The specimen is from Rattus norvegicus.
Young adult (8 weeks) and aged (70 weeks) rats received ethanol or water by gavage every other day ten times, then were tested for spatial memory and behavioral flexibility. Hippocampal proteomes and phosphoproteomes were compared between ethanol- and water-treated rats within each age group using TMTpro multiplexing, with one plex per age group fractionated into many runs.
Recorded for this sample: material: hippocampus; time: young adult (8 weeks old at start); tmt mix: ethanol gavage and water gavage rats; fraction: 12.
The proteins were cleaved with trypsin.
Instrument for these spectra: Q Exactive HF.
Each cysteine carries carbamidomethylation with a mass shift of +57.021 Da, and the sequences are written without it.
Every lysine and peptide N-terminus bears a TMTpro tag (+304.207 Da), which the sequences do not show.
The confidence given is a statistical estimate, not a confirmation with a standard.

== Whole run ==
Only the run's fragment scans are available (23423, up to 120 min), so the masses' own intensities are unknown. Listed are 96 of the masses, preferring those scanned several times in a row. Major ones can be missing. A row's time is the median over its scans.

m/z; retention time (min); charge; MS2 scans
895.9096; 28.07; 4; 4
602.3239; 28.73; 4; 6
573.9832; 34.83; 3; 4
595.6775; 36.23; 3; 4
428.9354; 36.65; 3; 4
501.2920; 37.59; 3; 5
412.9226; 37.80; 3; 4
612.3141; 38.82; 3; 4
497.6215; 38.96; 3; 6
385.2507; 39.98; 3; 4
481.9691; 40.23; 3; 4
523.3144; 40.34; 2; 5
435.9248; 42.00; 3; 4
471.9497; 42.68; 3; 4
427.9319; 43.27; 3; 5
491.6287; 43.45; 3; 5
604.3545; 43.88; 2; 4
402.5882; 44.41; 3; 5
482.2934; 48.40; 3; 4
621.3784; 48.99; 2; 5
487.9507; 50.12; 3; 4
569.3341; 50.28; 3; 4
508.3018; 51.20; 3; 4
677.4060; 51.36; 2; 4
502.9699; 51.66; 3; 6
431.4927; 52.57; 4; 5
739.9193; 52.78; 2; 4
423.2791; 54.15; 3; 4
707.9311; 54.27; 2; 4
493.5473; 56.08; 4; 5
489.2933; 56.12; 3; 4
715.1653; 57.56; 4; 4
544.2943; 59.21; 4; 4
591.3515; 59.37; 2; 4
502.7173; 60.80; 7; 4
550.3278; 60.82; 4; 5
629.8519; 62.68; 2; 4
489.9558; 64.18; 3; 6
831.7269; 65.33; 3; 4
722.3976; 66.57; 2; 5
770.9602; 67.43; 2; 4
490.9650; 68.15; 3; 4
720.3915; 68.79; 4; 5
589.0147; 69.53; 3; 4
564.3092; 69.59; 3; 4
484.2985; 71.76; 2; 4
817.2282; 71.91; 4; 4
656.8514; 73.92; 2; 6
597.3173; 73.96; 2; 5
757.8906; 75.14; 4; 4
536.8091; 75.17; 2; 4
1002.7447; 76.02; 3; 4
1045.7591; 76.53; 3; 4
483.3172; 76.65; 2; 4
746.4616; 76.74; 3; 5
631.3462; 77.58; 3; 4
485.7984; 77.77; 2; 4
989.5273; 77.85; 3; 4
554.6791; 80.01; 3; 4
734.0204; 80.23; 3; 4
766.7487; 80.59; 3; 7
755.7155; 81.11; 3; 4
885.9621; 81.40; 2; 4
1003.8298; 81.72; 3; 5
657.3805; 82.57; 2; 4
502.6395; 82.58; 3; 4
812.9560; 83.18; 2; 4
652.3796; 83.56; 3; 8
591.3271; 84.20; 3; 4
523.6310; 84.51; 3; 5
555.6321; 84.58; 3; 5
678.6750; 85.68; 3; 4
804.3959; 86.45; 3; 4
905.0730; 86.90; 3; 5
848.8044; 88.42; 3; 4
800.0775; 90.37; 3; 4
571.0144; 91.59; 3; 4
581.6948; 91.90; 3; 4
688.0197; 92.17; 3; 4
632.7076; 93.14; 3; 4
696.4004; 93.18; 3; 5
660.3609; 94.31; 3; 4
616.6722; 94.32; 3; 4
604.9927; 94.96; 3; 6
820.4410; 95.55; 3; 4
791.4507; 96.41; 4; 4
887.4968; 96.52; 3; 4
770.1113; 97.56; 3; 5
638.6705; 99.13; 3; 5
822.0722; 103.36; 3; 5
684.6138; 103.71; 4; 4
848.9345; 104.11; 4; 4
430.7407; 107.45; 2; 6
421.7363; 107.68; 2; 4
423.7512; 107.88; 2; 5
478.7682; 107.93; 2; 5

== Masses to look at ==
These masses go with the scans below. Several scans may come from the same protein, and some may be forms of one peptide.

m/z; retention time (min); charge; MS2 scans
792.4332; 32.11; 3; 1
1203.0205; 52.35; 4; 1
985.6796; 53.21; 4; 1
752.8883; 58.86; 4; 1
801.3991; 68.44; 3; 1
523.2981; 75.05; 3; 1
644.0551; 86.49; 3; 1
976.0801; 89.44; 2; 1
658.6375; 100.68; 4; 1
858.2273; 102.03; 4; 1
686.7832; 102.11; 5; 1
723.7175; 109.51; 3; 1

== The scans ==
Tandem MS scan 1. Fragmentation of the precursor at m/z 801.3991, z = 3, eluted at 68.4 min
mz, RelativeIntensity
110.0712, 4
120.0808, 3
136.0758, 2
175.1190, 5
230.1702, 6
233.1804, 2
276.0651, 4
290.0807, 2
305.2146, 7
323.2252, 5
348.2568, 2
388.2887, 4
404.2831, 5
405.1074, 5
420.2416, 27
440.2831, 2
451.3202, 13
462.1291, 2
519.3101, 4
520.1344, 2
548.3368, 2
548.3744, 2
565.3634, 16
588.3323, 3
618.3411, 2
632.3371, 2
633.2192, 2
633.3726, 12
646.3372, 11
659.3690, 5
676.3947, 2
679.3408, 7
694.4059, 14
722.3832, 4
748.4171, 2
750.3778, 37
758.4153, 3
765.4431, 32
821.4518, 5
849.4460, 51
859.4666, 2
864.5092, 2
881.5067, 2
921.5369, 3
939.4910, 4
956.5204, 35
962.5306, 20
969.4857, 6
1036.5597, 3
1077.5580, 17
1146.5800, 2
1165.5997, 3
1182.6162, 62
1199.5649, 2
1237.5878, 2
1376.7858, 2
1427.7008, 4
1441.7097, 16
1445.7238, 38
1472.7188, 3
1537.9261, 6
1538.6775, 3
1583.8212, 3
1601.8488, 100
Candidates: {"VDCAVLDCEDGVAENK": 0.99}
Protein: Citramalyl-CoA lyase, mitochondrial (Clybl, Q5I0K3)
Peaks accounted for: 305.2146 -> cleaved tag | 404.2831 -> b1 | 405.1074 -> DCE internal | 451.3202 -> y1 | 462.1291 -> CEDG internal | 519.3101 -> b2 | 520.1344 -> DCED internal | 548.3368 -> y2-NH3 | 565.3634 -> y2 | 676.3947 -> y3-H2O | 679.3408 -> b3 | 694.4059 -> y3 | 722.3832 -> a4 | 748.4171 -> y4-NH3 | 750.3778 -> b4 | 765.4431 -> y4 | 821.4518 -> a5 | 849.4460 -> b5 | 864.5092 -> y5 | 921.5369 -> y6 | 962.5306 -> b6 | 1036.5597 -> y7 | 1077.5580 -> b7 | 1165.5997 -> y8 | 1237.5878 -> b8 | 1538.6775 -> b11
Likely also present: DPEPPEPLTFR, charge 2, m/z 801.43; its peaks: 175.1190 -> y1 | 633.3726 -> y5 | 646.3372 -> b3 | 859.4666 -> y7 | 956.5204 -> y8 | 969.4857 -> b6 | 1182.6162 -> y10

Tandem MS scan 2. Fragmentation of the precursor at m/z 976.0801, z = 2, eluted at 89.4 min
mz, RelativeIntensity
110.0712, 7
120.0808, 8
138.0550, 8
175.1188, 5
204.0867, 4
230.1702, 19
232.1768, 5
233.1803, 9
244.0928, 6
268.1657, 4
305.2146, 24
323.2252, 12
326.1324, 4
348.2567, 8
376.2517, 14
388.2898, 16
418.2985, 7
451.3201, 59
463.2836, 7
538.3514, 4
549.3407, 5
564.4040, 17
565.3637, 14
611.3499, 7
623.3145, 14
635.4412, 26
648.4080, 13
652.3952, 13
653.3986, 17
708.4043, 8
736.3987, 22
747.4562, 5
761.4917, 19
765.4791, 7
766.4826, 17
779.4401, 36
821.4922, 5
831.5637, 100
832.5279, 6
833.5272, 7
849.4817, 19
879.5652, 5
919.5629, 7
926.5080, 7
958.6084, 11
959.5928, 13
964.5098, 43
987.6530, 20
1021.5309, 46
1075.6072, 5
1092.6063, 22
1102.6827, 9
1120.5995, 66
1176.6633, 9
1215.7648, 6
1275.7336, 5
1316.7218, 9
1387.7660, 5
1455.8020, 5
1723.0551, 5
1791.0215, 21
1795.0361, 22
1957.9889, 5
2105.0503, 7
Candidates: {"ASCLLDGVPVALK": 0.99}
Protein: Serine/threonine-protein kinase Nek7 (Nek7, D3ZBE5)
Peaks accounted for: 268.1657 -> PVA internal | 305.2146 -> cleaved tag | 348.2567 -> a1 | 376.2517 -> b1 | 451.3201 -> y1 | 463.2836 -> b2 | 564.4040 -> y2 | 623.3145 -> b3 | 635.4412 -> y3 | 708.4043 -> a4 | 736.3987 -> b4 | 821.4922 -> a5 | 831.5637 -> y5 | 849.4817 -> b5 | 964.5098 -> b6 | 987.6530 -> y7 | 1021.5309 -> b7 | 1092.6063 -> a8 | 1102.6827 -> y8 | 1120.5995 -> b8 | 1215.7648 -> y9 | 1316.7218 -> b10 | 1387.7660 -> b11

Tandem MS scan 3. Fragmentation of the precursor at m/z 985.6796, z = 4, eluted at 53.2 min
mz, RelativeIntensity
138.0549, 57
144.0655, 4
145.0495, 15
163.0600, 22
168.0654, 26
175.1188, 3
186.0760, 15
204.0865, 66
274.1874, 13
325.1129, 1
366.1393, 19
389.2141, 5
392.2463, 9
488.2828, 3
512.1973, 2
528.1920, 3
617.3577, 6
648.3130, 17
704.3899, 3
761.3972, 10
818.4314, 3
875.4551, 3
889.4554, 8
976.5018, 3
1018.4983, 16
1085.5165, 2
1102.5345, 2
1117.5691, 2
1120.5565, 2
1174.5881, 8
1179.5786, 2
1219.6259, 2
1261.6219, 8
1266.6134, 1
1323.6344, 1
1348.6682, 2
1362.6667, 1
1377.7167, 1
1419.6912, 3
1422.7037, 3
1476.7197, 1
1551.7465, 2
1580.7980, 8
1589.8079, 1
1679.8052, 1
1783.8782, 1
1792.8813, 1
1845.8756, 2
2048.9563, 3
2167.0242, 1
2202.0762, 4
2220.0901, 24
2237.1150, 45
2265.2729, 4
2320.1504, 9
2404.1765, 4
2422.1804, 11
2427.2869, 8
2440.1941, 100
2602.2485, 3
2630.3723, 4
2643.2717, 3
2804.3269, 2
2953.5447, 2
Candidates: {"SPQSNGTSGVEQICVDVR carrying about 1703 Da of N-glycan of unsettled composition": 0.90}
Protein: Neuronal membrane glycoprotein M6-b (Gpm6b, Q9JJK1)
Peaks accounted for: 138.0549 -> ox HexNAc fragment | 144.0655 -> ox HexNAc fragment | 168.0654 -> ox HexNAc-2H2O | 175.1188 -> y1 | 186.0760 -> ox HexNAc-H2O | 204.0865 -> ox HexNAc | 274.1874 -> y2 | 366.1393 -> ox HexHexNAc | 389.2141 -> y3 | 392.2463 -> b1 | 488.2828 -> y4 | 528.1920 -> ox Hex2HexNAc | 617.3577 -> b3 | 648.3130 -> y5 | 704.3899 -> b4 | 761.3972 -> y6 | 818.4314 -> b5 | 875.4551 -> b6 | 889.4554 -> y7 | 976.5018 -> b7 | 1018.4983 -> y8 | 1102.5345 -> b9-H2O | 1117.5691 -> y9 | 1120.5565 -> b9 | 1174.5881 -> y10 | 1219.6259 -> b10 | 1261.6219 -> y11 | 1348.6682 -> b11 | 1362.6667 -> y12 | 1419.6912 -> y13 | 1476.7197 -> b12 | 1589.8079 -> b13 | 1845.8756 -> y17 | 2237.1150 -> Y0 | 2440.1941 -> Y1 | 2643.2717 -> Y2

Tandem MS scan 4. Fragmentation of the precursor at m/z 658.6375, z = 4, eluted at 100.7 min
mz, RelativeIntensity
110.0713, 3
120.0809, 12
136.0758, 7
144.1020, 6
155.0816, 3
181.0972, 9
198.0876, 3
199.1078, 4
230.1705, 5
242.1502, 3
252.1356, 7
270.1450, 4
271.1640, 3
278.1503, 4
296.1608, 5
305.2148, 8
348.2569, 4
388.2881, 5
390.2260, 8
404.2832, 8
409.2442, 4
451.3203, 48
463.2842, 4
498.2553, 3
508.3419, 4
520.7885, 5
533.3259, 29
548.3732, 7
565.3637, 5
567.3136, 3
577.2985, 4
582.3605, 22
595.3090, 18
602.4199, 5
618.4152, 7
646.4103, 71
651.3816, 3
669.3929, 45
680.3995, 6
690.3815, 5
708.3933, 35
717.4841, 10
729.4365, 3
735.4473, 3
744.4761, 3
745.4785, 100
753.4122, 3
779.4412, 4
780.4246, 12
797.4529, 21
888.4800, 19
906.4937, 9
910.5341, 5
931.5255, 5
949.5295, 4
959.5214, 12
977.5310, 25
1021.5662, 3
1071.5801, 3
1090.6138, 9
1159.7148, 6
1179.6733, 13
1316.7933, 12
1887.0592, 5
Candidates: {"VELVPPTLGEIPTAIQSMK": 0.99}
Protein: ATP synthase F(0) complex subunit g, mitochondrial (Atp5mg, Q6PDU7)
Peaks accounted for: 181.0972 -> PT-H2O internal | 199.1078 -> PT internal | 242.1502 -> IQ internal | 252.1356 -> PTA-H2O internal | 270.1450 -> PTA internal | 278.1503 -> PPT-H2O internal | 296.1608 -> PPT internal | 305.2148 -> cleaved tag | 390.2260 -> y4-H2O++ | 404.2832 -> b1 | 409.2442 -> PPTL internal | 451.3203 -> y1 | 498.2553 -> PTLGE internal | 533.3259 -> b2 | 582.3605 -> y2 | 595.3090 -> PPTLGE internal | 618.4152 -> a3 | 646.4103 -> b3 | 651.3816 -> y3-H2O | 669.3929 -> y3 | 717.4841 -> a4 | 745.4785 -> b4 | 779.4412 -> y4-H2O | 780.4246 -> y4-NH3 | 797.4529 -> y4 | 910.5341 -> y5 | 1179.6733 -> y8 | 1887.0592 -> y15

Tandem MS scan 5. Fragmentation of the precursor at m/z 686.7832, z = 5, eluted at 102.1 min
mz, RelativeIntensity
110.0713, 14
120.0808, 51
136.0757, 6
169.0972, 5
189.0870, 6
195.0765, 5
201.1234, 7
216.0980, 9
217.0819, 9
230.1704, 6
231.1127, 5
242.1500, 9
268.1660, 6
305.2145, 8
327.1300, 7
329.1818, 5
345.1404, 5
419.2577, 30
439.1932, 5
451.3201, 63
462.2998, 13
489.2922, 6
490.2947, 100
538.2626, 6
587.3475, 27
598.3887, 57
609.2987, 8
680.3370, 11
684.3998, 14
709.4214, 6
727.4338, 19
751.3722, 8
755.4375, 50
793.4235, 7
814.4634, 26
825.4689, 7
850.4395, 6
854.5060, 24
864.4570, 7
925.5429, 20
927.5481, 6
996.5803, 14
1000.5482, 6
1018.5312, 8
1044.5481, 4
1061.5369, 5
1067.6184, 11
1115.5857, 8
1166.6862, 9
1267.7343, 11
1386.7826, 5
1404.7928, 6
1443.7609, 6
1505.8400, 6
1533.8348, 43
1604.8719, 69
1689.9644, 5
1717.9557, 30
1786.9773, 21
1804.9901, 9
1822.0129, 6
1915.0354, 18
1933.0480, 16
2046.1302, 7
Candidates: {"NAPPAVAAAVTHEAISQLLQTDLSEFK": 0.99}
Protein: Protein phosphatase 1F (Ppm1f, Q9WVR7)
Peaks accounted for: 110.0713 -> immonium H | 120.0808 -> immonium F | 169.0972 -> AP internal | 189.0870 -> TD-CO internal | 201.1234 -> VT internal | 216.0980 -> SQ internal | 217.0819 -> TD internal | 242.1500 -> QL internal | 268.1660 -> PAV internal | 305.2145 -> cleaved tag | 327.1300 -> QTD-H2O internal | 329.1818 -> ISQ internal | 345.1404 -> QTD internal | 419.2577 -> b1 | 439.1932 -> THEA internal | 451.3201 -> y1 | 462.2998 -> a2 | 490.2947 -> b2 | 587.3475 -> b3 | 598.3887 -> y2 | 684.3998 -> b4 | 709.4214 -> y3-H2O | 727.4338 -> y3 | 755.4375 -> b5 | 814.4634 -> y4 | 854.5060 -> b6 | 925.5429 -> b7 | 927.5481 -> y5 | 996.5803 -> b8 | 1067.6184 -> b9 | 1166.6862 -> b10 | 1267.7343 -> b11 | 1386.7826 -> b12-H2O | 1404.7928 -> b12 | 1505.8400 -> a13 | 1533.8348 -> b13 | 1604.8719 -> b14 | 1689.9644 -> a15 | 1717.9557 -> b15 | 1786.9773 -> b16-H2O | 1804.9901 -> b16 | 1915.0354 -> b17-H2O | 1933.0480 -> b17 | 2046.1302 -> b18

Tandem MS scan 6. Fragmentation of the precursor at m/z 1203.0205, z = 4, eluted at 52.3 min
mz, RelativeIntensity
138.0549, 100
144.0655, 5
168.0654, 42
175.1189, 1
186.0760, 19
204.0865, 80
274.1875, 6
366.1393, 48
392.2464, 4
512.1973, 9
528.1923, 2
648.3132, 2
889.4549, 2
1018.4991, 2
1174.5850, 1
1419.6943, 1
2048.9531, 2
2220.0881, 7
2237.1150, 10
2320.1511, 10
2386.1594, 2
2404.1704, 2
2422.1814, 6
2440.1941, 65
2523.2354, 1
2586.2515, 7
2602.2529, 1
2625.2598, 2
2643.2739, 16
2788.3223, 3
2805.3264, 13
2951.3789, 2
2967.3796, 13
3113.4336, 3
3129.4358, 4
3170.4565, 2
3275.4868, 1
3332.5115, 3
Candidates: {"SPQSNGTSGVEQICVDVR, glycosylated (about 2571 Da of glycan, composition uncertain), taking the precursor as the M+1 isotope peak": 0.90}
Protein: Neuronal membrane glycoprotein M6-b (Gpm6b, Q9JJK1)
Peaks accounted for: 138.0549 -> ox HexNAc fragment | 144.0655 -> ox HexNAc fragment | 168.0654 -> ox HexNAc-2H2O | 175.1189 -> y1 | 186.0760 -> ox HexNAc-H2O | 204.0865 -> ox HexNAc | 274.1875 -> y2 | 366.1393 -> ox HexHexNAc | 392.2464 -> b1 | 512.1973 -> ox HexHexNAcFuc | 528.1923 -> ox Hex2HexNAc | 648.3132 -> y5 | 889.4549 -> y7 | 1018.4991 -> y8 | 1174.5850 -> y10 | 1419.6943 -> y13 | 2237.1150 -> Y0 | 2440.1941 -> Y1 | 2586.2515 -> Y1+Fuc | 2643.2739 -> Y2 | 2805.3264 -> Y3 | 2967.3796 -> Y4 | 3129.4358 -> Y5

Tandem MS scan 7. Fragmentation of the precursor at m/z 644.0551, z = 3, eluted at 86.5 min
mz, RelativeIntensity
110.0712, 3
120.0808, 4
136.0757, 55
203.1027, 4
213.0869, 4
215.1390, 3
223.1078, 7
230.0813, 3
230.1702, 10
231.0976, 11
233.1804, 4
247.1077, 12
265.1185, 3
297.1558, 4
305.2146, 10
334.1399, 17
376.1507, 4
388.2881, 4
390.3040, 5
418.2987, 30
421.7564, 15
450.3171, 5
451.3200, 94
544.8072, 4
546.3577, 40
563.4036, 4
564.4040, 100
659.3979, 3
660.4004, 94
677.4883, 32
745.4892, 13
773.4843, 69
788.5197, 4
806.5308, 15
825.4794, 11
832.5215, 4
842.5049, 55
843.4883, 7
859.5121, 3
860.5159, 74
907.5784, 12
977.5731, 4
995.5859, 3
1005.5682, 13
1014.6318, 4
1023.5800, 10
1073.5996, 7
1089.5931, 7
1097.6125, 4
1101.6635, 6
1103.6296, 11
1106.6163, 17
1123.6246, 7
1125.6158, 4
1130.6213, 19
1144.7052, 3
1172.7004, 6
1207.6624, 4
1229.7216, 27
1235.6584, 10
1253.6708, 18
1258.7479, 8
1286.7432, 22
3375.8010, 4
Candidates: {"LQNLSYTEILK": 0.99}
Protein: Engulfment and cell motility 1 (Elmo1, G8CYZ7)
Peaks accounted for: 136.0757 -> immonium Y | 203.1027 -> TE-CO internal | 213.0869 -> TE-H2O internal | 231.0976 -> TE internal | 247.1077 -> YT-H2O internal | 265.1185 -> YT internal | 305.2146 -> cleaved tag | 390.3040 -> a1 | 418.2987 -> b1 | 451.3200 -> y1 | 546.3577 -> b2 | 564.4040 -> y2 | 660.4004 -> b3 | 677.4883 -> y3 | 745.4892 -> a4 | 773.4843 -> b4 | 788.5197 -> y4-H2O | 806.5308 -> y4 | 832.5215 -> a5 | 842.5049 -> b5-H2O | 843.4883 -> b5-NH3 | 860.5159 -> b5 | 907.5784 -> y5 | 995.5859 -> a6 | 1005.5682 -> b6-H2O | 1023.5800 -> b6 | 1106.6163 -> b7-H2O | 1235.6584 -> b8-H2O | 1253.6708 -> b8

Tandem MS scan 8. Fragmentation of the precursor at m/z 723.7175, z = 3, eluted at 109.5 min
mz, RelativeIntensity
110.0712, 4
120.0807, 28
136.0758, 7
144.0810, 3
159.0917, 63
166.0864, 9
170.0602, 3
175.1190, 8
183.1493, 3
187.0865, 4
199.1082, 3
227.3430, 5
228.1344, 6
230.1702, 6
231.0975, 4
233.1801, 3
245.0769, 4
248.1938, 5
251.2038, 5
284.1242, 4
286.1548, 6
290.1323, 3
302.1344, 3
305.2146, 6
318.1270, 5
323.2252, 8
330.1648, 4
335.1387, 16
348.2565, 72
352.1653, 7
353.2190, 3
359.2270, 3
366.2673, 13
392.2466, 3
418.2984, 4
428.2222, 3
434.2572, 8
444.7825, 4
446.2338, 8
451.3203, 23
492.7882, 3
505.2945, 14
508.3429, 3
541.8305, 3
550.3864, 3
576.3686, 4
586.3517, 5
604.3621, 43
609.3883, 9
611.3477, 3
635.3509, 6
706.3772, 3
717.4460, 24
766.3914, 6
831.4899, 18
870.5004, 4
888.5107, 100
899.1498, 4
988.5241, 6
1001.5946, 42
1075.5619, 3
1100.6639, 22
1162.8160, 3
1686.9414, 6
Candidates: {"EAVLNGLVATEVWMWF": 0.99}
Protein: ATP synthase F(0) complex subunit g, mitochondrial (Atp5mg, Q6PDU7)
Peaks accounted for: 120.0807 -> immonium F | 159.0917 -> immonium W | 166.0864 -> y1 | 228.1344 -> LN internal | 231.0975 -> TE internal | 284.1242 -> ATE-H2O internal | 286.1548 -> VW internal | 290.1323 -> WM-CO internal | 302.1344 -> ATE internal | 305.2146 -> cleaved tag | 318.1270 -> WM internal | 330.1648 -> TEV internal | 352.1653 -> y2 | 434.2572 -> b1 | 505.2945 -> b2 | 576.3686 -> a3 | 586.3517 -> b3-H2O | 604.3621 -> b3 | 717.4460 -> b4 | 831.4899 -> b5 | 870.5004 -> b6-H2O | 888.5107 -> b6 | 1001.5946 -> b7 | 1100.6639 -> b8 | 1686.9414 -> b13

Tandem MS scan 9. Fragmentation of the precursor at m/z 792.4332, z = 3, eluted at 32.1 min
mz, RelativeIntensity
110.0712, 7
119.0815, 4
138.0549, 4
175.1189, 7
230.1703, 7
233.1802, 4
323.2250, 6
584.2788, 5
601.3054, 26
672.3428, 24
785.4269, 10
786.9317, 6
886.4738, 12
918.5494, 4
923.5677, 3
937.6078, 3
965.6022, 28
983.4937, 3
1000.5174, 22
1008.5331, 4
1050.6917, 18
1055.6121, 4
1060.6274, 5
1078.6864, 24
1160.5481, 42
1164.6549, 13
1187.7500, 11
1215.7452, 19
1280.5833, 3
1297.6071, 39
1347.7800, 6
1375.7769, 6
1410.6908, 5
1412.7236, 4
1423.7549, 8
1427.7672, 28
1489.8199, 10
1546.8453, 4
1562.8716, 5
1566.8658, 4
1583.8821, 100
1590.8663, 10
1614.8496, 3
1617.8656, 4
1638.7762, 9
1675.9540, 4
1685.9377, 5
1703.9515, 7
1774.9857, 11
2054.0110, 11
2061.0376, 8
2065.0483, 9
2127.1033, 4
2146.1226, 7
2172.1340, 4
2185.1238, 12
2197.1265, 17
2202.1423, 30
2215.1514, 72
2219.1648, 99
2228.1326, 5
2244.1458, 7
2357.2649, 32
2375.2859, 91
Candidates: {"KNNIHCNTIAPNAGSR": 0.99}
Protein: Peroxisomal multifunctional enzyme type 2 (Hsd17b4, P97852)
Peaks accounted for: 110.0712 -> immonium H | 175.1189 -> y1 | 584.2788 -> y6-NH3 | 601.3054 -> y6 | 672.3428 -> y7 | 785.4269 -> y8 | 786.9317 -> b8-H2O++ | 886.4738 -> y9 | 937.6078 -> a3 | 965.6022 -> b3 | 983.4937 -> y10-NH3 | 1000.5174 -> y10 | 1050.6917 -> a4 | 1078.6864 -> b4 | 1160.5481 -> y11 | 1187.7500 -> a5 | 1215.7452 -> b5 | 1280.5833 -> y12-NH3 | 1297.6071 -> y12 | 1347.7800 -> a6 | 1375.7769 -> b6 | 1410.6908 -> y13 | 1489.8199 -> b7 | 1562.8716 -> a8 | 1590.8663 -> b8 | 1638.7762 -> y15 | 1675.9540 -> a9 | 1685.9377 -> b9-H2O | 1703.9515 -> b9 | 1774.9857 -> b10 | 2375.2859 -> precursor

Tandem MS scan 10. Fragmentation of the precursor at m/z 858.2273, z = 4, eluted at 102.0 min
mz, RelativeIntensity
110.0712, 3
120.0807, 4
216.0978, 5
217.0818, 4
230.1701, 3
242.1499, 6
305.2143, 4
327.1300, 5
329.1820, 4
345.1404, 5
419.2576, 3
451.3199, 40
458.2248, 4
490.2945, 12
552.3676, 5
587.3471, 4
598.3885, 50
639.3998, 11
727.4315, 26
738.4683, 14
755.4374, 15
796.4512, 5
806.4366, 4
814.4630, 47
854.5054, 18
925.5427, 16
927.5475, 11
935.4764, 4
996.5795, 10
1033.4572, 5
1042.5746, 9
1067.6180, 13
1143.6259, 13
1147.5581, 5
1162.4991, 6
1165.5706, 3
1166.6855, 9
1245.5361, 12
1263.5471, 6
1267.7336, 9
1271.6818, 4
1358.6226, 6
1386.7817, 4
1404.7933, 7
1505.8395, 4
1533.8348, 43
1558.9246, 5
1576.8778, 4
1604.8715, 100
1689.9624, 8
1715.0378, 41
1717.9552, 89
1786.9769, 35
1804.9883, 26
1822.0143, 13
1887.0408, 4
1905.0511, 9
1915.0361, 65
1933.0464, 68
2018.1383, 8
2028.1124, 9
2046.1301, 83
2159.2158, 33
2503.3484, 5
The same neutral mass as scan 5, at another charge and at about the same time. Recurring here: that scan's b16, b17, b18, y1, y2, y3, y4 and y5.
Candidates: {"NAPPAVAAAVTHEAISQLLQTDLSEFK": 0.99}
Protein: Protein phosphatase 1F (Ppm1f, Q9WVR7)
Peaks accounted for: 110.0712 -> immonium H | 120.0807 -> immonium F | 216.0978 -> SQ internal | 217.0818 -> TD internal | 242.1499 -> QL internal | 305.2143 -> cleaved tag | 327.1300 -> QTD-H2O internal | 329.1820 -> ISQ internal | 345.1404 -> QTD internal | 419.2576 -> b1 | 451.3199 -> y1 | 458.2248 -> LQTD internal | 490.2945 -> b2 | 587.3471 -> b3 | 598.3885 -> y2 | 727.4315 -> y3 | 755.4374 -> b5 | 796.4512 -> y4-H2O | 814.4630 -> y4 | 854.5054 -> b6 | 925.5427 -> b7 | 927.5475 -> y5 | 996.5795 -> b8 | 1042.5746 -> y6 | 1067.6180 -> b9 | 1143.6259 -> y7 | 1166.6855 -> b10 | 1267.7336 -> b11 | 1271.6818 -> y8 | 1386.7817 -> b12-H2O | 1404.7933 -> b12 | 1505.8395 -> a13 | 1533.8348 -> b13 | 1576.8778 -> a14 | 1604.8715 -> b14 | 1689.9624 -> a15 | 1717.9552 -> b15 | 1786.9769 -> b16-H2O | 1804.9883 -> b16 | 1905.0511 -> a17 | 1915.0361 -> b17-H2O | 1933.0464 -> b17 | 2018.1383 -> a18 | 2028.1124 -> b18-H2O | 2046.1301 -> b18 | 2159.2158 -> b19 | 2503.3484 -> b22

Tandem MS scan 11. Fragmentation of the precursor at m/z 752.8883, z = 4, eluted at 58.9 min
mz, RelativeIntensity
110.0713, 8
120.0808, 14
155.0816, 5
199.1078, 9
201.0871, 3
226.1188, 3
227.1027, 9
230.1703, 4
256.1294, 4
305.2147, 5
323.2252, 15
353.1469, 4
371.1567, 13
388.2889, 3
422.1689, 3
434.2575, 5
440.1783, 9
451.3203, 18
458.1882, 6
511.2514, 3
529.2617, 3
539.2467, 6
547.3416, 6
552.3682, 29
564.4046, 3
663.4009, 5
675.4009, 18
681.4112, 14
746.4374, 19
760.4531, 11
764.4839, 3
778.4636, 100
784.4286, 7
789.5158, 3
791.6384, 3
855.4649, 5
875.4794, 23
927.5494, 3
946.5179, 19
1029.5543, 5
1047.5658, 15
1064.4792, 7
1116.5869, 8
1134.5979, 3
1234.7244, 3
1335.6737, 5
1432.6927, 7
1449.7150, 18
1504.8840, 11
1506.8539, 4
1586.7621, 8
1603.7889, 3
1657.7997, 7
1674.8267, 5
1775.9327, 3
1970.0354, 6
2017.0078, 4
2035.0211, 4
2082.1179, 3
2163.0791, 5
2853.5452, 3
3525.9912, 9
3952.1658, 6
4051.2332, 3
Candidates: {"ELQAEATSSNNPGAPGTN[+0.9840]SVPETK": 0.90}
Protein: UBX domain protein 6 (Ubxn6, A0A0G2K012)
Peaks accounted for: 155.0816 -> PG internal | 199.1078 -> PE-CO internal | 201.0871 -> AE internal | 226.1188 -> PGA internal | 227.1027 -> PE internal | 256.1294 -> PGT internal | 305.2147 -> cleaved tag | 371.1567 -> PGTN[+0.9840] internal | 434.2575 -> b1 | 451.3203 -> y1 | 458.1882 -> PGTN[+0.9840]S internal | 547.3416 -> b2 | 552.3682 -> y2 | 663.4009 -> y3-H2O | 675.4009 -> b3 | 681.4112 -> y3 | 746.4374 -> b4 | 760.4531 -> y4-H2O | 778.4636 -> y4 | 875.4794 -> b5 | 946.5179 -> b6 | 1029.5543 -> b7-H2O | 1047.5658 -> b7 | 1116.5869 -> b8-H2O | 1134.5979 -> b8 | 1335.6737 -> b10 | 1432.6927 -> b11-NH3 | 1449.7150 -> b11 | 1586.7621 -> b13-NH3 | 1603.7889 -> b13 | 1657.7997 -> b14-NH3 | 1674.8267 -> b14

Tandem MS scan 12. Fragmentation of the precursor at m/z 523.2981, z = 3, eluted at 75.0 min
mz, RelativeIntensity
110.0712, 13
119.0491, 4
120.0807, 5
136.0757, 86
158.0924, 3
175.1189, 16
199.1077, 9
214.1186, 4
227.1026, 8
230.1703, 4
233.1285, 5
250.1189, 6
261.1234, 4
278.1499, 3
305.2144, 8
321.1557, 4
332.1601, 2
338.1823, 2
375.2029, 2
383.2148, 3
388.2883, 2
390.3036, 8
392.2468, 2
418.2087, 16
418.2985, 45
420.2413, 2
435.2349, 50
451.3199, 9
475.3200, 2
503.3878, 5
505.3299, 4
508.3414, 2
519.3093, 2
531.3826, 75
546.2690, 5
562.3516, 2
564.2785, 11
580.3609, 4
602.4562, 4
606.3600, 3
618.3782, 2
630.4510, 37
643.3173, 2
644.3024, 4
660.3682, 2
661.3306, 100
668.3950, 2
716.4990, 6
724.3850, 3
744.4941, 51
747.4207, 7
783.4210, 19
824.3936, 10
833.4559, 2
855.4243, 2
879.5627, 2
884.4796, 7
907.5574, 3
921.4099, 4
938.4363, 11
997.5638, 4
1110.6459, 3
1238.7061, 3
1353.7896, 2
Candidates: {"LLVNYPEPYR": 0.99}
Protein: Galactocerebrosidase (Galc, G3V6H1)
Peaks accounted for: 136.0757 -> immonium Y | 158.0924 -> y1-NH3 | 175.1189 -> y1 | 199.1077 -> PE-CO internal | 214.1186 -> VN internal | 227.1026 -> PE internal | 233.1285 -> YP-CO internal | 261.1234 -> YP internal | 305.2144 -> cleaved tag | 321.1557 -> y2-NH3 | 338.1823 -> y2 | 390.3036 -> a1 | 418.2087 -> y3-NH3 | 418.2985 -> b1 | 435.2349 -> y3 | 503.3878 -> a2 | 531.3826 -> b2 | 546.2690 -> y4-H2O | 564.2785 -> y4 | 602.4562 -> a3 | 630.4510 -> b3 | 643.3173 -> y5-H2O | 644.3024 -> y5-NH3 | 661.3306 -> y5 | 716.4990 -> a4 | 744.4941 -> b4 | 824.3936 -> y6 | 879.5627 -> a5 | 907.5574 -> b5 | 921.4099 -> y7-NH3 | 938.4363 -> y7

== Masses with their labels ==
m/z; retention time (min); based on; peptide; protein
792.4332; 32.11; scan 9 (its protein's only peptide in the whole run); KNNIHCNTIAPNAGSR; Hsd17b4 (rests on one peptide)
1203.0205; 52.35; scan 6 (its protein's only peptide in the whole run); SPQSNGTSGVEQICVDVR carrying about 2571 Da of N-glycan of unsettled composition, taking the precursor as the M+1 isotope peak; Gpm6b (rests on one peptide)
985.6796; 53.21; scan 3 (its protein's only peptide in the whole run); SPQSNGTSGVEQICVDVR, glycosylated (about 1703 Da of glycan, composition uncertain); Gpm6b (rests on one peptide)
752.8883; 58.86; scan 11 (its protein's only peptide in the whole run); ELQAEATSSNNPGAPGTN[+0.9840]SVPETK; Ubxn6 (rests on one peptide)
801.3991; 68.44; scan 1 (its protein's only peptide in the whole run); VDCAVLDCEDGVAENK; Clybl (rests on one peptide)
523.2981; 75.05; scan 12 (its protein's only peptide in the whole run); LLVNYPEPYR; Galc (rests on one peptide)
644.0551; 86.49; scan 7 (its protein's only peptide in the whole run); LQNLSYTEILK; Elmo1 (rests on one peptide)
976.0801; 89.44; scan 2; ASCLLDGVPVALK; Nek7
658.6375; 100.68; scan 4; VELVPPTLGEIPTAIQSMK; Atp5mg
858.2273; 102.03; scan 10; NAPPAVAAAVTHEAISQLLQTDLSEFK; Ppm1f
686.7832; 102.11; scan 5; NAPPAVAAAVTHEAISQLLQTDLSEFK; Ppm1f
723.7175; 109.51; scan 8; EAVLNGLVATEVWMWF; Atp5mg

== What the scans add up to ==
- Scans 4 and 8: 2 peptides of ATP synthase F(0) complex subunit g, mitochondrial (Atp5mg, Q6PDU7). These scans cover residues 36-54 and 72-87 of its 103 residues.